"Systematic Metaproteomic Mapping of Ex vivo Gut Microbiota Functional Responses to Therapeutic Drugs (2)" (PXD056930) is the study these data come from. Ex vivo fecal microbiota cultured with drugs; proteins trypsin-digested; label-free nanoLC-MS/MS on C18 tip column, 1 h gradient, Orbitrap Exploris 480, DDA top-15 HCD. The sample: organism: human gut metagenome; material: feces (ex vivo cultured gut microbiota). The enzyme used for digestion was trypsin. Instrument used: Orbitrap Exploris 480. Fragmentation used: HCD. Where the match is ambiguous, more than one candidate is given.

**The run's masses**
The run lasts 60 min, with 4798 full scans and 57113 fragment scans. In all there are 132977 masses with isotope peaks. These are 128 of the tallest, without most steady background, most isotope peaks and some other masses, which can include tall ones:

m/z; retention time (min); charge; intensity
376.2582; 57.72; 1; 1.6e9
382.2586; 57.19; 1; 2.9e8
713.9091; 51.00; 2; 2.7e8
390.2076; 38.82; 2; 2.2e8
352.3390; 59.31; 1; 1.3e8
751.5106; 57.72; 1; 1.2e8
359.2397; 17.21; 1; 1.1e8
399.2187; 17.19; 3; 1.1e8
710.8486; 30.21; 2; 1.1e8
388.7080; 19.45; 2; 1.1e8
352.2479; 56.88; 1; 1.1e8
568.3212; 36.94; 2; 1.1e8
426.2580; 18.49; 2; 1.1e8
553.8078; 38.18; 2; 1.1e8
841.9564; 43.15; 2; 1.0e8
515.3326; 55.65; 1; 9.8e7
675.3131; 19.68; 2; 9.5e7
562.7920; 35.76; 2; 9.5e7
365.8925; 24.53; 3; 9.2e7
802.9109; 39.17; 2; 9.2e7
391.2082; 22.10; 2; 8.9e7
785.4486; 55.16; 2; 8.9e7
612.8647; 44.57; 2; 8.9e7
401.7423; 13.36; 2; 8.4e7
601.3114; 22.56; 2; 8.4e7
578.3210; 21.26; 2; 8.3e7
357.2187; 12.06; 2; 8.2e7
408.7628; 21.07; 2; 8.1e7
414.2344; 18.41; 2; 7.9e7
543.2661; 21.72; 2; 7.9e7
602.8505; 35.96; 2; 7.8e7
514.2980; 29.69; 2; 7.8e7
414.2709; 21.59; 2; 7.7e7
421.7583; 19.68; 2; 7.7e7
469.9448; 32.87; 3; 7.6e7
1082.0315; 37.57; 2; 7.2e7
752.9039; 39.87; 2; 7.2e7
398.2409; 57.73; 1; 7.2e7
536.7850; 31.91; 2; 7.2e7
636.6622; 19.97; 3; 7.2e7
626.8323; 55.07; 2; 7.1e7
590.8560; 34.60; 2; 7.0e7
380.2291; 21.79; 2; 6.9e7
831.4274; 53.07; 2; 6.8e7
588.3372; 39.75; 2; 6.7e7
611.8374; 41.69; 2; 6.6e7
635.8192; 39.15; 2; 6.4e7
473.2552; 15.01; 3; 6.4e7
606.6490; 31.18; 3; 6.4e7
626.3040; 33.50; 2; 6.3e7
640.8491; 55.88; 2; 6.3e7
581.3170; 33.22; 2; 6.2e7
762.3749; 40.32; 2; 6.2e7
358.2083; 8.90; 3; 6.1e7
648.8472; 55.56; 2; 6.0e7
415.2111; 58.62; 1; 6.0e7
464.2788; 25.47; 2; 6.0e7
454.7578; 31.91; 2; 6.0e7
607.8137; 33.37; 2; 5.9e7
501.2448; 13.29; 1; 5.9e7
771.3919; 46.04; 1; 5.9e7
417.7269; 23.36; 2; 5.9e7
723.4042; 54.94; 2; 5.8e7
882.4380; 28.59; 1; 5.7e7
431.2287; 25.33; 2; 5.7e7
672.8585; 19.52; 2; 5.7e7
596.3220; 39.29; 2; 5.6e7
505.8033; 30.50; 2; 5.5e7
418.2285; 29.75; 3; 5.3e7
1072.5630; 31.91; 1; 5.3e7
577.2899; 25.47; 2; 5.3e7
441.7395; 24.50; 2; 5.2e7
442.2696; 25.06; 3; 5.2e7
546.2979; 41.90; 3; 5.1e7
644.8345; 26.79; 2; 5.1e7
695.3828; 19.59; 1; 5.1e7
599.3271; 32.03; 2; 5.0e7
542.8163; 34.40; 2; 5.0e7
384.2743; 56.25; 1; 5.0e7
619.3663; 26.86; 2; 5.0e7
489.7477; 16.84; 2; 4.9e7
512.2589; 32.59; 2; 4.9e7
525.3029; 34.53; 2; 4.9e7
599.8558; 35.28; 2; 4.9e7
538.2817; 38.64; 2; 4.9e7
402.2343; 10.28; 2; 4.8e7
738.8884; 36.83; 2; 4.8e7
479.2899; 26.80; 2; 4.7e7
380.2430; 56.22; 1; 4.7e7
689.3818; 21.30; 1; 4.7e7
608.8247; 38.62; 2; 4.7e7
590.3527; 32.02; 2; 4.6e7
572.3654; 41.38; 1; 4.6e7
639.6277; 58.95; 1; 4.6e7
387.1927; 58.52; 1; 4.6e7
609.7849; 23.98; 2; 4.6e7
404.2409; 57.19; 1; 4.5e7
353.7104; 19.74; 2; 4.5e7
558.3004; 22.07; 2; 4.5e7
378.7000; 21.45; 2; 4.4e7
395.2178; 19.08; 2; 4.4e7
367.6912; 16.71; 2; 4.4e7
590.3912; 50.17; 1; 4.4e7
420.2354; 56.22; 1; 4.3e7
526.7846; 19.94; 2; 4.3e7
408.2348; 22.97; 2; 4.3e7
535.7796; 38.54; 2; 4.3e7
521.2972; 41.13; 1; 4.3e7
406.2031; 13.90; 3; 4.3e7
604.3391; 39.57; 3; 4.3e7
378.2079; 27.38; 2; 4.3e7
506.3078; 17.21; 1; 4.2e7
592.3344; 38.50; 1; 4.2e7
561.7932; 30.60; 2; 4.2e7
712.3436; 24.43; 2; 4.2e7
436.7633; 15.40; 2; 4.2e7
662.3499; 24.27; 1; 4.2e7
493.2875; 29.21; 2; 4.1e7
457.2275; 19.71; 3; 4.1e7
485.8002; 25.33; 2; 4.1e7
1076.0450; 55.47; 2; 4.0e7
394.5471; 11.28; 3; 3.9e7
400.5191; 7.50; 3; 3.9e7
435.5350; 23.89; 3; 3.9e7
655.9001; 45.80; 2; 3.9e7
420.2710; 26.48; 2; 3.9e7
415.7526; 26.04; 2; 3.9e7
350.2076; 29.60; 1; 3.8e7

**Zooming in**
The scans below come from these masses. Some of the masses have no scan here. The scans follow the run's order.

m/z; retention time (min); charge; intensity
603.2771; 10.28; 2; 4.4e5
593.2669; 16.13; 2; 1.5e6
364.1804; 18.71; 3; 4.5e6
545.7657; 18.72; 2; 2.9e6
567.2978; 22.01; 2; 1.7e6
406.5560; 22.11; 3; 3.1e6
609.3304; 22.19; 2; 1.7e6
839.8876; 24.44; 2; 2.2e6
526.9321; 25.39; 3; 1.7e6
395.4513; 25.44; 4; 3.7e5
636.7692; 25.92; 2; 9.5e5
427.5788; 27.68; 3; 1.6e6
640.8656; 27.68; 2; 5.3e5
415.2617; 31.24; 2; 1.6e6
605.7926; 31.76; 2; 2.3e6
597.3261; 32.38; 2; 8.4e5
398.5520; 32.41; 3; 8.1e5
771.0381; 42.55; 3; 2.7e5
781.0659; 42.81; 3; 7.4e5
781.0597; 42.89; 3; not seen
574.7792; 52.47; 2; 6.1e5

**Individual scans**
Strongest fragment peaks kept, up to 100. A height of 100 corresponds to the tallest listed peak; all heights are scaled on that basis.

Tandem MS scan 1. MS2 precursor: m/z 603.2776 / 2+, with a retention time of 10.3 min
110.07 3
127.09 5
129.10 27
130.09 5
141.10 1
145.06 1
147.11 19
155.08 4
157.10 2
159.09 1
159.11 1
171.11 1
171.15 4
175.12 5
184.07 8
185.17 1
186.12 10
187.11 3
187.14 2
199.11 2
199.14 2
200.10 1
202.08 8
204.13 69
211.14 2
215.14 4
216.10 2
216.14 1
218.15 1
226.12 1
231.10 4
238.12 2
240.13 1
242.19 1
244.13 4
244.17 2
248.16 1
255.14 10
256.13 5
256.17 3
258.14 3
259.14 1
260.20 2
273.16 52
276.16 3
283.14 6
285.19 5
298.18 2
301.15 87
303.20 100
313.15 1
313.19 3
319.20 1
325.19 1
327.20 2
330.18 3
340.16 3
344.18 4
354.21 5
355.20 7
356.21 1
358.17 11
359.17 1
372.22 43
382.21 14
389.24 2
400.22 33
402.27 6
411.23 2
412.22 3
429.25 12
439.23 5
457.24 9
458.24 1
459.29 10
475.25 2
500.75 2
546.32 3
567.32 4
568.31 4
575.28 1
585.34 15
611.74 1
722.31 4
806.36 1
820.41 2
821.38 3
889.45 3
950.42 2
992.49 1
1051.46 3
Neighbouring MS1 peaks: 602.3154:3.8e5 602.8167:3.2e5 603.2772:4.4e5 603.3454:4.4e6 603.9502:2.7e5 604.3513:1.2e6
Candidate peptides: {"GPTEVC[+57.0215]DQATK": 0.85}
Annotation: 127.09 -> a2; 129.10 -> y1-H2O; 130.09 -> y1-NH3; 147.11 -> y1; 155.08 -> b2; 238.12 -> b3-H2O; 248.16 -> y2; 256.13 -> b3; 319.20 -> y3; 429.25 -> y4-H2O; 722.31 -> y6; 821.38 -> y7; 950.42 -> y8; 1051.46 -> y9

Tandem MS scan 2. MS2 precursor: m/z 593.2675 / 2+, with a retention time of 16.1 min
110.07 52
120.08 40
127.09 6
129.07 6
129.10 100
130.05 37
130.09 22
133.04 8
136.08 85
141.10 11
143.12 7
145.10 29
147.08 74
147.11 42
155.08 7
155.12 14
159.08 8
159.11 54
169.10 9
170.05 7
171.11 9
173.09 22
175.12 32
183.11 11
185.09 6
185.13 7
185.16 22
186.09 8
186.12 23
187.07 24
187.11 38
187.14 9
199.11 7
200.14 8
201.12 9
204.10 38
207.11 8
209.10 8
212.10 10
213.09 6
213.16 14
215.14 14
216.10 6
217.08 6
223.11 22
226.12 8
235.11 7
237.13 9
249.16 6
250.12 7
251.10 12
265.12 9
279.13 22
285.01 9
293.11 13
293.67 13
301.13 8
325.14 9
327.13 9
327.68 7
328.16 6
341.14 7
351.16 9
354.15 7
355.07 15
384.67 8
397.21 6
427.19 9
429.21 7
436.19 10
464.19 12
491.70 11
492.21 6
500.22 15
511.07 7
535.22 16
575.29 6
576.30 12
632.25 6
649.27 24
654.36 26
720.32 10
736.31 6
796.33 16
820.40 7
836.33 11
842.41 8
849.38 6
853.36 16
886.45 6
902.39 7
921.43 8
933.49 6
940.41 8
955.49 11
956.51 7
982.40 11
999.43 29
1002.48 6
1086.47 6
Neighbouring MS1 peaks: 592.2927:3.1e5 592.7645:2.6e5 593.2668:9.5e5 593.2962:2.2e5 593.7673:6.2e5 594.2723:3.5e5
Candidate peptides: {"VSPNDHANFGQ": 0.99}
Annotation: 110.07 -> Imm-H; 120.08 -> Imm-F; 129.07 -> y1-H2O; 130.05 -> y1-NH3; 147.08 -> y1; 159.11 -> a2; 169.10 -> b2-H2O; 186.09 -> y2-H2O; 187.07 -> y2-NH3; 187.11 -> b2; 204.10 -> y2; 327.13 -> internal PND; 351.16 -> y3; 464.19 -> internal PNDH; 491.70 -> y9-NH3++; 500.22 -> y9++; 535.22 -> y10-NH3++; 649.27 -> internal PNDHAN; 902.39 -> y8; 982.40 -> y9-NH3; 999.43 -> y9; 1086.47 -> y10

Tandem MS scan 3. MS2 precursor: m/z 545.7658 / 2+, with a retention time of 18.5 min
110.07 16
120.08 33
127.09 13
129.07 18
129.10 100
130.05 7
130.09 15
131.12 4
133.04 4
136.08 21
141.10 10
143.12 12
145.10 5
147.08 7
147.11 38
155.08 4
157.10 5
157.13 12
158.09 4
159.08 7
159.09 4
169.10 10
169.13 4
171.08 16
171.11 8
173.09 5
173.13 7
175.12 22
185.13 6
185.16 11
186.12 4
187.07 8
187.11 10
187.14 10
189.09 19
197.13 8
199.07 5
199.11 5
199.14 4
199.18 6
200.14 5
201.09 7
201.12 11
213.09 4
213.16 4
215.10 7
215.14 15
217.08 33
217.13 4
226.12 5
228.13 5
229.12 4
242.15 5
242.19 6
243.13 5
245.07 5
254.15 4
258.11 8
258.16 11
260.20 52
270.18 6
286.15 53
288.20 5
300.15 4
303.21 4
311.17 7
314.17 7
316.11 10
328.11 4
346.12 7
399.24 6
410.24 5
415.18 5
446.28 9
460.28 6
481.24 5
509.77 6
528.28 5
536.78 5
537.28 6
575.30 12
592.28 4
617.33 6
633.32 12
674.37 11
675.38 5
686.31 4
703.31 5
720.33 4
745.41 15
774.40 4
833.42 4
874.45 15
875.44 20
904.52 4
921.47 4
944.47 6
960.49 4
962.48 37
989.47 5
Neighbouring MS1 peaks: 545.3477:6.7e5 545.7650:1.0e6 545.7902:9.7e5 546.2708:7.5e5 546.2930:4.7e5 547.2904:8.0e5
Candidate peptides: {"TDEAVDAELK": 0.99}
Annotation: 129.10 -> y1-H2O; 130.09 -> y1-NH3; 147.11 -> y1; 189.09 -> a2; 199.07 -> b2-H2O; 217.08 -> b2; 242.19 -> y2-H2O; 260.20 -> y2; 300.15 -> internal EAV; 314.17 -> internal AEL; 316.11 -> internal DEA; 328.11 -> b3-H2O; 346.12 -> b3; 415.18 -> internal DEAV; 460.28 -> y4; 575.30 -> y5; 674.37 -> y6; 745.41 -> y7; 874.45 -> y8; 989.47 -> y9

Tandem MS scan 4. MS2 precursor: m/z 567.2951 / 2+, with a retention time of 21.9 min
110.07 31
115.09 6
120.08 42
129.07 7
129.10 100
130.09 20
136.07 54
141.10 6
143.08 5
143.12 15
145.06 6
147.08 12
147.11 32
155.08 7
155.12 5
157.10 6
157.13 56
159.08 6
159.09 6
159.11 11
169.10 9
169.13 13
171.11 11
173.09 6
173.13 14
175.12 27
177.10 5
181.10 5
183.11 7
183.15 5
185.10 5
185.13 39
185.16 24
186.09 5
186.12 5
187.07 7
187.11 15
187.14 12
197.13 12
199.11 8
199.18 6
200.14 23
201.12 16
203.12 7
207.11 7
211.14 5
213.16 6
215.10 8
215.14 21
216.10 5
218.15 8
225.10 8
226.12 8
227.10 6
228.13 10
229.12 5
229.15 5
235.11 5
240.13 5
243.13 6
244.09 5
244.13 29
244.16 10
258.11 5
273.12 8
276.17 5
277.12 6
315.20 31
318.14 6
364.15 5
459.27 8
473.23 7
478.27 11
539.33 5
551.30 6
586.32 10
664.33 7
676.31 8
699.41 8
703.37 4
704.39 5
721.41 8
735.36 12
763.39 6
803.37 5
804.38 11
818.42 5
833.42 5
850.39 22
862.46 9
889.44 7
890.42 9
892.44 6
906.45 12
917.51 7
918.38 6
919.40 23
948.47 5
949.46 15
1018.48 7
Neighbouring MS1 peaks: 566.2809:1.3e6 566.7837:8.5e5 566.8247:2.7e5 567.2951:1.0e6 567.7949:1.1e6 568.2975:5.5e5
Candidate peptides: {"ALVDAGEYPAK": 0.99}
Annotation: 129.10 -> y1-H2O; 130.09 -> y1-NH3; 136.07 -> Imm-Y; 147.11 -> y1; 157.13 -> a2; 185.13 -> b2; 200.14 -> y2-H2O; 201.12 -> y2-NH3; 218.15 -> y2; 244.09 -> internal DAG; 258.11 -> internal AGE; 315.20 -> y3; 478.27 -> y4; 664.33 -> y6; 735.36 -> y7; 850.39 -> y8; 949.46 -> y9

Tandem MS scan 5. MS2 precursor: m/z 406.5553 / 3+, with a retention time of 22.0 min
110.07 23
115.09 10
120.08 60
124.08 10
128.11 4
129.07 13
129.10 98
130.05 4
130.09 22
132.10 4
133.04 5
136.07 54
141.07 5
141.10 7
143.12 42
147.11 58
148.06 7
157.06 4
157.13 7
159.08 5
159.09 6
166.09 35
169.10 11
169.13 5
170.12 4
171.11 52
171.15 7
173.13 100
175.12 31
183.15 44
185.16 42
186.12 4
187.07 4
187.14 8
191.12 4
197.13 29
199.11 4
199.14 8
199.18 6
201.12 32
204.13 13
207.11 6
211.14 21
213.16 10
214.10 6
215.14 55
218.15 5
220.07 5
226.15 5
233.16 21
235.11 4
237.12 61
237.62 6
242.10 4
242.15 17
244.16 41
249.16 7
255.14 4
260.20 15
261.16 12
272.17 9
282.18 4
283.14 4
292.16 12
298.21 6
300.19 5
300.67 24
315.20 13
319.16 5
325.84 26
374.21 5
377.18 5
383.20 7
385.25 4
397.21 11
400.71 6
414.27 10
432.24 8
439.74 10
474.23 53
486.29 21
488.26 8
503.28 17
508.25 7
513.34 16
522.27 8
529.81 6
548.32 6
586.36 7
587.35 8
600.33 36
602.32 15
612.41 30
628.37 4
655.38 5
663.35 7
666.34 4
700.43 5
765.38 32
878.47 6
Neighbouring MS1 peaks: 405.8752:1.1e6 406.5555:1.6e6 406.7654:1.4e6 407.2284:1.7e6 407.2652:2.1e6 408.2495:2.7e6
Candidate peptides: {"EIPIYKPSDR": 0.99}
Annotation: 136.07 -> Imm-Y; 175.12 -> y1; 215.14 -> a2; 237.62 -> y4++; 325.84 -> y8+++; 377.18 -> y3; 383.20 -> y6++; 439.74 -> y7++; 474.23 -> y4; 488.26 -> y8++; 522.27 -> b9++; 602.32 -> y5; 765.38 -> y6; 878.47 -> y7

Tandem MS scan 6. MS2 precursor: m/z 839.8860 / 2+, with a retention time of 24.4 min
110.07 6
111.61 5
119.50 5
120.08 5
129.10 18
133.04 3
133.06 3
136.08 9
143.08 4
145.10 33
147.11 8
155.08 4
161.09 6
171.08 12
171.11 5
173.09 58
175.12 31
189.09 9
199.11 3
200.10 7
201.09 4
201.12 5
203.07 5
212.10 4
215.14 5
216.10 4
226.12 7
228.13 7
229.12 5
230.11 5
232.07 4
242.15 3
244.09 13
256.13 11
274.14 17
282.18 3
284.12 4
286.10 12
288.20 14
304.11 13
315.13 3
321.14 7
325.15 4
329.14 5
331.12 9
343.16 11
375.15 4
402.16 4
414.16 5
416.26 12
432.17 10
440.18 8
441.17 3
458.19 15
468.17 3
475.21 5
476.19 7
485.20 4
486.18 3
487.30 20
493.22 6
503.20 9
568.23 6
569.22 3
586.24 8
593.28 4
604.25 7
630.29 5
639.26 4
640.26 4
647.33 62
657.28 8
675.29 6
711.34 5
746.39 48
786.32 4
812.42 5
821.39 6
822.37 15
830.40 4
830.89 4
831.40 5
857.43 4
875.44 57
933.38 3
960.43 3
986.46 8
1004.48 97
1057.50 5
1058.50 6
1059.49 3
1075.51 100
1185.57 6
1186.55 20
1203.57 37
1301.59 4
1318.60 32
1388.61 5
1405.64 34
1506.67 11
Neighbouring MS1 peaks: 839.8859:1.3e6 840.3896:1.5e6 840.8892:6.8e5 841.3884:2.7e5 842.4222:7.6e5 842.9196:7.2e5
Candidate peptides: {"TATSDQAEEVC[+57.0215]AQIR": 0.99}
Annotation: 133.04 -> Imm-C(cam); 145.10 -> a2; 155.08 -> b2-H2O; 161.09 -> internal TS-CO; 171.08 -> internal TS-H2O; 173.09 -> b2; 175.12 -> y1; 189.09 -> internal TS; 200.10 -> internal QA; 201.09 -> internal AE; 201.12 -> internal EV-CO; 203.07 -> internal SD; 216.10 -> internal DQ-CO; 229.12 -> internal EV; 232.07 -> internal C[+57.0215]A; 242.15 -> internal QI; 244.09 -> internal DQ; 256.13 -> b3-H2O; 274.14 -> b3; 286.10 -> internal TSD-H2O; 288.20 -> y2; 304.11 -> internal TSD; 315.13 -> internal DQA; 329.14 -> internal QAE; 331.12 -> internal SDQ; 343.16 -> b4-H2O; 375.15 -> internal ATSD; 402.16 -> internal SDQA; 416.26 -> y3; 432.17 -> internal TSDQ; 458.19 -> b5-H2O; 476.19 -> b5; 487.30 -> y4; 586.24 -> b6-H2O; 604.25 -> b6; 647.33 -> y5; 657.28 -> b7-H2O; 675.29 -> b7; 746.39 -> y6; 786.32 -> b8-H2O; 857.43 -> y7-H2O; 875.44 -> y7; 933.38 -> b9; 986.46 -> y8-H2O; 1004.48 -> y8; 1057.50 -> y9-H2O; 1058.50 -> y9-H2O 13C; 1075.51 -> y9; 1186.55 -> y10-NH3; 1203.57 -> y10; 1318.60 -> y11; 1388.61 -> y12-NH3; 1405.64 -> y12; 1506.67 -> y13

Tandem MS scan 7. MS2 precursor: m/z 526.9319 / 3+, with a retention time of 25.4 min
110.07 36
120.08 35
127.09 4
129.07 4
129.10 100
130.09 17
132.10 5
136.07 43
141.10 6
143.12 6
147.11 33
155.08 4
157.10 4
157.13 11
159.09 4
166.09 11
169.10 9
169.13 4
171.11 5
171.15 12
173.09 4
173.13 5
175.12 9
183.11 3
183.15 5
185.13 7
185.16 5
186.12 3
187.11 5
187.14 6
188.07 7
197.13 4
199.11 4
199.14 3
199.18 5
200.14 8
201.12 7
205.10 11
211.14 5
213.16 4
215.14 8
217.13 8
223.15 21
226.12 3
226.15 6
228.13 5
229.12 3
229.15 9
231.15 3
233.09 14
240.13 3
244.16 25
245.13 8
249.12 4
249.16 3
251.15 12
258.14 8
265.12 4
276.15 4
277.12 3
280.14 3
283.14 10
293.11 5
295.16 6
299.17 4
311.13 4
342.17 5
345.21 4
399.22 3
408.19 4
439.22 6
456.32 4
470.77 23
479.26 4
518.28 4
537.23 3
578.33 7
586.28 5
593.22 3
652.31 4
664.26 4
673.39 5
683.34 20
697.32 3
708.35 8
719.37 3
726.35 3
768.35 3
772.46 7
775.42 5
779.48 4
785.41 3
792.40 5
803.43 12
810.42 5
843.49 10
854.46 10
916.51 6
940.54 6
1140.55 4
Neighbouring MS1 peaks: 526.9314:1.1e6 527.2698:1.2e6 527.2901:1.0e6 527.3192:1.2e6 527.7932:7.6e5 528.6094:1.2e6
Candidate peptides: {"KFYEEAKPFYEK": 0.99}
Annotation: 120.08 -> Imm-F; 129.10 -> y1-H2O; 130.09 -> y1-NH3; 136.07 -> Imm-Y; 147.11 -> y1; 258.14 -> y2-H2O; 276.15 -> y2; 342.17 -> y5++; 408.19 -> internal PFY; 439.22 -> y3; 537.23 -> internal PFYE; 586.28 -> y4; 652.31 -> y10++; 683.34 -> y5; 697.32 -> b5; 768.35 -> b6; 1140.55 -> b9
Probable second peptide in the scan: HIDLVMTPK (2+), giving 244.16 -> y2; 251.15 -> b2; 345.21 -> y3; 479.26 -> b4; 578.33 -> b5; 803.43 -> y7; 810.42 -> b7; 916.51 -> y8

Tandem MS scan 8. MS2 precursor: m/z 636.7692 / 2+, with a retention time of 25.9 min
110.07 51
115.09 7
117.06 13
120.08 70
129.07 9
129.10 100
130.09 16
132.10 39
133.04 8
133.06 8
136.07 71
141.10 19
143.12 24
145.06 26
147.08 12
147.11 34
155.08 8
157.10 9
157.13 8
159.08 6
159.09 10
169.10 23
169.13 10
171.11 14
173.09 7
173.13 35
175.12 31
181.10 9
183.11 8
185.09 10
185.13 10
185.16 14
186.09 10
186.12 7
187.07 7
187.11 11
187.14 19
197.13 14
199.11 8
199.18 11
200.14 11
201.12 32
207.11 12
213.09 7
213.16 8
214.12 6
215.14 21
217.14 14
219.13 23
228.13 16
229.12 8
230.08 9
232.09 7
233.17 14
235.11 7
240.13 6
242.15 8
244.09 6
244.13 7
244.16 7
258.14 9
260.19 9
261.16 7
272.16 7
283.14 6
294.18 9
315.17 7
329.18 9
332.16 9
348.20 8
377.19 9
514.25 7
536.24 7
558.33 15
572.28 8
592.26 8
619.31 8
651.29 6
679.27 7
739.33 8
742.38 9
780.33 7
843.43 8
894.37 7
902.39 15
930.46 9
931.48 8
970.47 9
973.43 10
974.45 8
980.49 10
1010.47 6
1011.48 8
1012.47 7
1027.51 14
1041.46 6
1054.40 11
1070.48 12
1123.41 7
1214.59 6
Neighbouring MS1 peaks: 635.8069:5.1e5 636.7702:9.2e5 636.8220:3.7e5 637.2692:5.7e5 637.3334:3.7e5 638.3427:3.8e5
Candidate peptides: {"SGSFYHTC[+57.0215]GGSL": 0.99}
Annotation: 110.07 -> Imm-H; 117.06 -> a2; 120.08 -> Imm-F; 132.10 -> y1; 133.04 -> Imm-C(cam); 136.07 -> Imm-Y; 145.06 -> b2; 201.12 -> y2-H2O; 219.13 -> y2; 232.09 -> b3; 258.14 -> y3-H2O; 315.17 -> y4-H2O; 679.27 -> b6; 780.33 -> b7; 894.37 -> y8; 1054.40 -> b10; 1123.41 -> b11-H2O

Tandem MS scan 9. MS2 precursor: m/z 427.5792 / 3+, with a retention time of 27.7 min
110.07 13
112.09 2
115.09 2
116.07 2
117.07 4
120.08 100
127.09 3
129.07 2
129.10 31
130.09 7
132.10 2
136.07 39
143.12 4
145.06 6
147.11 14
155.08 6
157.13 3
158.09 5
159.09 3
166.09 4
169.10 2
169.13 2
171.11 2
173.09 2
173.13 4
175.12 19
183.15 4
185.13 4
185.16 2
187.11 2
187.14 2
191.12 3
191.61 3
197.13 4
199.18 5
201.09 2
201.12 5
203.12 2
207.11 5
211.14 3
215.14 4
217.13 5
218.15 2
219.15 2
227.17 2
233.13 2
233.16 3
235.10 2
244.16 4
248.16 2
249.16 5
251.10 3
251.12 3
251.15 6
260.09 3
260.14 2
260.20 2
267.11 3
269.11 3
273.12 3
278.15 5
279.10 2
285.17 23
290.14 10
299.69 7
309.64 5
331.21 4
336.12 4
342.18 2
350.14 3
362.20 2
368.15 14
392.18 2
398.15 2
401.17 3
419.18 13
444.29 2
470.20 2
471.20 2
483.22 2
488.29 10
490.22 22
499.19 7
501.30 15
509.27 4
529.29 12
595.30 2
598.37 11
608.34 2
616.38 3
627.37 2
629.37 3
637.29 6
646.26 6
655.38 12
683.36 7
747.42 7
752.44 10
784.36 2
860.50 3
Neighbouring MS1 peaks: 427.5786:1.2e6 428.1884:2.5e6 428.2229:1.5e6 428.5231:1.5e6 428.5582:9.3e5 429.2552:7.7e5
Candidate peptides: {"RQPFPGPGLGVR": 0.99}
Annotation: 112.09 -> Imm-R-NH3; 120.08 -> Imm-F; 158.09 -> y1-NH3; 175.12 -> y1; 191.61 -> b3++; 285.17 -> b2; 299.69 -> y6++; 331.21 -> y3; 342.18 -> b6++; 444.29 -> y4; 501.30 -> y5; 529.29 -> b4; 598.37 -> y6; 655.38 -> y7; 683.36 -> b6; 752.44 -> y8

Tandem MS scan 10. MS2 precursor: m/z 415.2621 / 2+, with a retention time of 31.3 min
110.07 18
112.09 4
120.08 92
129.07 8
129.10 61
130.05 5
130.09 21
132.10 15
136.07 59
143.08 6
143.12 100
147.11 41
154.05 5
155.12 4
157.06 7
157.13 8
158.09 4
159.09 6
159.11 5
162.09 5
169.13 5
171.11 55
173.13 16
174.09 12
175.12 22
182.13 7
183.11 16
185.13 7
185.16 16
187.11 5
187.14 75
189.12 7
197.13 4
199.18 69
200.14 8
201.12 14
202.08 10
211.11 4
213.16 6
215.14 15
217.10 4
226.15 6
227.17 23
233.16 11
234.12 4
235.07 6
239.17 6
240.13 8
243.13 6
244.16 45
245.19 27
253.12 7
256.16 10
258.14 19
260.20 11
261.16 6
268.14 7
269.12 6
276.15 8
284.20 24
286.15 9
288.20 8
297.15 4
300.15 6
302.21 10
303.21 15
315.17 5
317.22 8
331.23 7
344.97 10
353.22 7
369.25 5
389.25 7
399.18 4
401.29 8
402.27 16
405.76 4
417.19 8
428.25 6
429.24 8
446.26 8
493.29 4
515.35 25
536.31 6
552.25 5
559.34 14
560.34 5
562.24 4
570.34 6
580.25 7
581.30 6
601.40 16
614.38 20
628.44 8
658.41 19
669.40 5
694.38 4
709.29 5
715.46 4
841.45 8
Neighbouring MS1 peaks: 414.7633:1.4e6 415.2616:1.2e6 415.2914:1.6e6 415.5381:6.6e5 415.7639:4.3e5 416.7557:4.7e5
Candidate peptides: {"NSILAAIK": 0.70, "NSIIAAIK": 0.15}
I/L variants: identical fragment masses.
Annotation (best match): 129.10 -> y1-H2O; 130.09 -> y1-NH3; 147.11 -> y1; 174.09 -> a2; 202.08 -> b2; 260.20 -> y2; 297.15 -> b3-H2O; 315.17 -> b3; 331.23 -> y3; 402.27 -> y4; 428.25 -> b4; 515.35 -> y5; 628.44 -> y6; 715.46 -> y7

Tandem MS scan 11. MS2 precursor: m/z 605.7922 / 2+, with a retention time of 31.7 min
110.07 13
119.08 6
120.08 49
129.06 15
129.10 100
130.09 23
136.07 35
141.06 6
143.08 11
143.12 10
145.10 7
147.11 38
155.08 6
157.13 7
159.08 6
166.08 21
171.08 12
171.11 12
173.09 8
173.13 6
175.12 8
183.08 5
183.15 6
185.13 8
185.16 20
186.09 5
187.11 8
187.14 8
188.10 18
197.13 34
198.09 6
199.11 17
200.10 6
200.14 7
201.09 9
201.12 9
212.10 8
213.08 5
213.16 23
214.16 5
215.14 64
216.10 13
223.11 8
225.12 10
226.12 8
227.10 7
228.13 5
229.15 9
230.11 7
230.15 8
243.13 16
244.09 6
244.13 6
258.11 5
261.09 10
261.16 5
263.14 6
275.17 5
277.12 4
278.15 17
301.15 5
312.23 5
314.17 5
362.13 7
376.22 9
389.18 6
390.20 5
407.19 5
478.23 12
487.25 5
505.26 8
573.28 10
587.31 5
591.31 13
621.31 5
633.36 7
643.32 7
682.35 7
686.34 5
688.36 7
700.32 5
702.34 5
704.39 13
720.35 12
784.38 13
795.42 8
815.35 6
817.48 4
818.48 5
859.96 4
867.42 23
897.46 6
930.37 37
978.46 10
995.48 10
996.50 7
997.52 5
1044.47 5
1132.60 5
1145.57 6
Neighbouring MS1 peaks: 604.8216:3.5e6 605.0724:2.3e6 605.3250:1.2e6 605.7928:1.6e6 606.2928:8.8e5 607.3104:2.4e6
Candidate peptides: {"NTQFELAEMK": 0.99}
Annotation: 120.08 -> Imm-F; 129.10 -> y1-H2O; 130.09 -> y1-NH3; 147.11 -> y1; 188.10 -> a2; 198.09 -> b2-H2O; 216.10 -> b2; 278.15 -> y2; 314.17 -> internal ELA; 389.18 -> y3-H2O; 390.20 -> internal FEL; 407.19 -> y3; 478.23 -> y4; 591.31 -> y5; 702.34 -> y6-H2O; 720.35 -> y6; 867.42 -> y7; 978.46 -> y8-NH3; 995.48 -> y8

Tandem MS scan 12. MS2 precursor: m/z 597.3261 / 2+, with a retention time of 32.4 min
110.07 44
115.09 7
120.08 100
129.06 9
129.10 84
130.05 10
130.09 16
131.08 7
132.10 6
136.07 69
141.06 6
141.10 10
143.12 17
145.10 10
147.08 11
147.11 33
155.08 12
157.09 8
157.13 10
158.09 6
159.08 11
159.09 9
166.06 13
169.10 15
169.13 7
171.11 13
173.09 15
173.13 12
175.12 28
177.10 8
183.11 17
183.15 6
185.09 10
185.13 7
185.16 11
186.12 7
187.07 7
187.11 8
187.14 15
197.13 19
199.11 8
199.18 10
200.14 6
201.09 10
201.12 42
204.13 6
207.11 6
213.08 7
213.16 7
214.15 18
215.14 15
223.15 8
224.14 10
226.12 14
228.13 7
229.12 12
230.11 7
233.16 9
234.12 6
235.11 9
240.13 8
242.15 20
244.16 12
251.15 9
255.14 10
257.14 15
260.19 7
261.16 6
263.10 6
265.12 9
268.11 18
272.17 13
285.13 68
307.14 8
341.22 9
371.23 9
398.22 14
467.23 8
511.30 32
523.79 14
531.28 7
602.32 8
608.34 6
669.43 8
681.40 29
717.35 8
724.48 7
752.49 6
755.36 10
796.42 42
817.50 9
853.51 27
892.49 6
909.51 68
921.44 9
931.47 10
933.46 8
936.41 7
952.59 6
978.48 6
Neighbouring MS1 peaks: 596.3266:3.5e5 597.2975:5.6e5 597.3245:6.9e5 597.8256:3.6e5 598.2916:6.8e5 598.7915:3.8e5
Candidate peptides: {"FHLDGIAPAPR": 0.99}
Annotation: 110.07 -> Imm-H; 120.08 -> Imm-F; 158.09 -> y1-NH3; 175.12 -> y1; 240.13 -> internal APA; 242.15 -> internal GIA; 255.14 -> y2-NH3; 257.14 -> a2; 272.17 -> y2; 285.13 -> b2; 398.22 -> b3; 511.30 -> y5; 523.79 -> y10++; 681.40 -> y7; 796.42 -> y8; 892.49 -> y9-NH3; 909.51 -> y9

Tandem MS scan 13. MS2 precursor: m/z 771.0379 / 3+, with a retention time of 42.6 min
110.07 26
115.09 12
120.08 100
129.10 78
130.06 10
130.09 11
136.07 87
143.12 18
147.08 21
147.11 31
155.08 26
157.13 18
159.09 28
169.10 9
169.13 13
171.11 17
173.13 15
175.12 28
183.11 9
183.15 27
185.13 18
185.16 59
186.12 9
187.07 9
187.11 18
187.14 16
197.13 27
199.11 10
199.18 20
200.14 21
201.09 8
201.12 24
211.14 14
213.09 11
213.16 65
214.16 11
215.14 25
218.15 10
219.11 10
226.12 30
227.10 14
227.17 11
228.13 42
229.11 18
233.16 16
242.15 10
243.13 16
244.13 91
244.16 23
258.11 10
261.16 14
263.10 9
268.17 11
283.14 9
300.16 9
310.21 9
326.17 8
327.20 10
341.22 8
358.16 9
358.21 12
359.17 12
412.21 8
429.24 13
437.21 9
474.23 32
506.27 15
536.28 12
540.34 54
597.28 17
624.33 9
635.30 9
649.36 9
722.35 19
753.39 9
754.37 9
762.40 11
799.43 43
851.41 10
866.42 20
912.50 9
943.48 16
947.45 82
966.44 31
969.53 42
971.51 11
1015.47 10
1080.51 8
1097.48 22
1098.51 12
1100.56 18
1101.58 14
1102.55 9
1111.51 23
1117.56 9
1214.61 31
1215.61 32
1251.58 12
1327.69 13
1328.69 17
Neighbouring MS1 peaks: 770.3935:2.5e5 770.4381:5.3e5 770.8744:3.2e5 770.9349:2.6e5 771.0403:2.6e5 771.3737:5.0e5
Candidate peptides: {"ALHDVLDSDMPGLPQSEPSFR": 0.99}
Annotation: 110.07 -> Imm-H; 120.08 -> Imm-F; 157.13 -> a2; 175.12 -> y1; 185.13 -> b2; 219.11 -> b4++; 268.17 -> internal PGL; 437.21 -> b4; 474.23 -> y8++; 506.27 -> y4; 536.28 -> b5; 649.36 -> b6; 722.35 -> y6; 947.45 -> y8; 966.44 -> b9; 1097.48 -> b10; 1111.51 -> y20-H2O++; 1117.56 -> y10; 1214.61 -> y11; 1215.61 -> y11 13C; 1251.58 -> b12

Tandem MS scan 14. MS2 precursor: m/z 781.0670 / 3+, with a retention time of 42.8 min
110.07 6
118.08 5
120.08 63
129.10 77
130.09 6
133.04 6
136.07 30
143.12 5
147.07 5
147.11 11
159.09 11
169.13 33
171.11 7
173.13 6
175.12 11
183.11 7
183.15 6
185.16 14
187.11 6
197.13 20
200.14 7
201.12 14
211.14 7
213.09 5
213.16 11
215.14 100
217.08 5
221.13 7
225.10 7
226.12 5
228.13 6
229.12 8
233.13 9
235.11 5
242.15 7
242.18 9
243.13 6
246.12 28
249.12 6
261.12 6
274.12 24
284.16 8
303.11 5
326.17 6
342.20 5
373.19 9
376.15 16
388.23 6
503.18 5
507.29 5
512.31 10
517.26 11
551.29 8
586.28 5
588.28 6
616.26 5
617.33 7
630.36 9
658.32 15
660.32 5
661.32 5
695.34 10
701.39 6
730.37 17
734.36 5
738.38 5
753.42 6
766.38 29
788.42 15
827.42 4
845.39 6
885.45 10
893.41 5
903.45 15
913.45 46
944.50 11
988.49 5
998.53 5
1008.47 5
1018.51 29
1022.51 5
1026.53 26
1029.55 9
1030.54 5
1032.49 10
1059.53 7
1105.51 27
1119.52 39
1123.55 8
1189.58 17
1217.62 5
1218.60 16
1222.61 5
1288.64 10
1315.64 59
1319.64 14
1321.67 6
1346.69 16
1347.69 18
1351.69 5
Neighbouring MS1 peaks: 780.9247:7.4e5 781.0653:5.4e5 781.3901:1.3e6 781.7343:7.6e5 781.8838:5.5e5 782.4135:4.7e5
Candidate peptides: {"SHVGGLSGAFIPVSEDSAIEAAAR": 0.99}
Annotation: 110.07 -> Imm-H; 120.08 -> Imm-F; 175.12 -> y1; 225.10 -> b2; 228.13 -> internal GGL; 388.23 -> y4; 551.29 -> b6; 630.36 -> y6; 658.32 -> y13++; 695.34 -> b8; 701.39 -> y7; 738.38 -> a9; 766.38 -> b9; 788.42 -> y8; 885.45 -> a10; 903.45 -> y9; 913.45 -> b10; 998.53 -> a11; 1026.53 -> b11; 1032.49 -> y10; 1119.52 -> y11; 1218.60 -> y12; 1315.64 -> y13

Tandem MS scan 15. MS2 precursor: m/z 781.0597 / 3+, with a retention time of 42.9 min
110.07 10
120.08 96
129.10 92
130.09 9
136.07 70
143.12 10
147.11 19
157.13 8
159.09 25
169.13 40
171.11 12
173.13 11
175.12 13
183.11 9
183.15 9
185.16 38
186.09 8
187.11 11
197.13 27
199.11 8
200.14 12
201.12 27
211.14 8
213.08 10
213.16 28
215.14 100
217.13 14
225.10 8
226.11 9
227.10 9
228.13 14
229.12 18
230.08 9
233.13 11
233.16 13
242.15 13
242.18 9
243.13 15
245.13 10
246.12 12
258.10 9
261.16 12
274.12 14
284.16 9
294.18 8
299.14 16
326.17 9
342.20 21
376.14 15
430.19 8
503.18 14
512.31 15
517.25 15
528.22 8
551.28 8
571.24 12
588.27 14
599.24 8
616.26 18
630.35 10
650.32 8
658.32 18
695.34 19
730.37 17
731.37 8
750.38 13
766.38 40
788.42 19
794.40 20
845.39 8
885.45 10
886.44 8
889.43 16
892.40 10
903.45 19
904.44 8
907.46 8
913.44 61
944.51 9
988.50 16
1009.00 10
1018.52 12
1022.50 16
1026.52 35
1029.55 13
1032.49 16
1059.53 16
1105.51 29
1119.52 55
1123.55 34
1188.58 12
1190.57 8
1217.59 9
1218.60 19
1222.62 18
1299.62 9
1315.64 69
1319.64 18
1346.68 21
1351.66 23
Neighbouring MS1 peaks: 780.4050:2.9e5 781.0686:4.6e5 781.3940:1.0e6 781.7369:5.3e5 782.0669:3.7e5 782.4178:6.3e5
The same precursor as scan 14 and at about the same time. Shared peaks include scan 14's y6, y8, y9, y10, y11, y12, y13 and y13++.
Candidate peptides: {"SHVGGLSGAFIPVSEDSAIEAAAR": 0.99}
Annotation: 110.07 -> Imm-H; 120.08 -> Imm-F; 175.12 -> y1; 225.10 -> b2; 228.13 -> internal GGL; 284.16 -> internal PVS; 528.22 -> internal PVSED; 630.35 -> y6; 658.32 -> y13++; 695.34 -> b8; 766.38 -> b9; 788.42 -> y8; 885.45 -> y9-H2O; 903.45 -> y9; 913.44 -> b10; 1026.52 -> b11; 1032.49 -> y10; 1119.52 -> y11; 1218.60 -> y12; 1315.64 -> y13

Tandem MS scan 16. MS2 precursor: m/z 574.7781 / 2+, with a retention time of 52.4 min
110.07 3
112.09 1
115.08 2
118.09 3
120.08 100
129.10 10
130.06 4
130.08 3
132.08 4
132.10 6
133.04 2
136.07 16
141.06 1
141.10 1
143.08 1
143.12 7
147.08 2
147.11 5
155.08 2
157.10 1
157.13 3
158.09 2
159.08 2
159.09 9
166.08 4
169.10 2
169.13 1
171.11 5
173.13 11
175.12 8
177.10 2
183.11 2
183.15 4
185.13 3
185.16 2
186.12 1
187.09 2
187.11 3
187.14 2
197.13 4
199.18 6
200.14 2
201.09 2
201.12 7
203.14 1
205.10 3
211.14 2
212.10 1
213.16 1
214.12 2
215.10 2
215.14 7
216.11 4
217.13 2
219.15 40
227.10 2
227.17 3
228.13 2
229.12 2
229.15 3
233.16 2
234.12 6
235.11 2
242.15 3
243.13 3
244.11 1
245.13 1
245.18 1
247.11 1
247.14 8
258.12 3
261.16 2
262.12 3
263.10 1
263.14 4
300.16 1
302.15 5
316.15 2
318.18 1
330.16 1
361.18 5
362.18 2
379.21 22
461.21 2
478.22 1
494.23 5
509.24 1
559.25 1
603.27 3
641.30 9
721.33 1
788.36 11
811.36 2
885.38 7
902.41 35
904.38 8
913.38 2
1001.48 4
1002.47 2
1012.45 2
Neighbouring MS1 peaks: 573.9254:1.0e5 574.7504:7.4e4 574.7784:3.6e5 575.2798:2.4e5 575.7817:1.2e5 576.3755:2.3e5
Candidate peptides: {"FVNFFDGFR": 0.99}
Annotation: 112.09 -> Imm-R-NH3; 120.08 -> Imm-F; 158.09 -> y1-NH3; 175.12 -> y1; 177.10 -> internal GF-CO; 186.12 -> internal VN-CO; 205.10 -> internal GF; 214.12 -> internal VN; 219.15 -> a2; 234.12 -> internal NF-CO; 247.14 -> b2; 262.12 -> internal NF; 361.18 -> b3; 362.18 -> y3-NH3; 379.21 -> y3; 494.23 -> y4; 641.30 -> y5; 788.36 -> y6; 885.38 -> y7-NH3; 902.41 -> y7; 1001.48 -> y8

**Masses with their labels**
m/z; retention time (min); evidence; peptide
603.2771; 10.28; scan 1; GPTEVC[+57.0215]DQATK
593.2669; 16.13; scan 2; VSPNDHANFGQ
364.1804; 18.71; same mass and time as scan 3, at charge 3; TDEAVDAELK
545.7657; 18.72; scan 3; TDEAVDAELK
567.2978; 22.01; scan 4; ALVDAGEYPAK
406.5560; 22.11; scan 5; EIPIYKPSDR
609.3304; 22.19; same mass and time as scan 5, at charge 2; EIPIYKPSDR
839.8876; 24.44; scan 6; TATSDQAEEVC[+57.0215]AQIR
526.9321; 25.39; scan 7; KFYEEAKPFYEK
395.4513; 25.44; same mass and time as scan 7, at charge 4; KFYEEAKPFYEK
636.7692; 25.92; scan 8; SGSFYHTC[+57.0215]GGSL
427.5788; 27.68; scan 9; RQPFPGPGLGVR
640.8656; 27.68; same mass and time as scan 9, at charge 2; RQPFPGPGLGVR
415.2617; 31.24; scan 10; NSILAAIK (I or L uncertain)
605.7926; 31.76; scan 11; NTQFELAEMK
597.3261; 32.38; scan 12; FHLDGIAPAPR
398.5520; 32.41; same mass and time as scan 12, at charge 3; FHLDGIAPAPR
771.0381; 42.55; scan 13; ALHDVLDSDMPGLPQSEPSFR
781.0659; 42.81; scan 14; SHVGGLSGAFIPVSEDSAIEAAAR
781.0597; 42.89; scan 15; SHVGGLSGAFIPVSEDSAIEAAAR
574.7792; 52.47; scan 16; FVNFFDGFR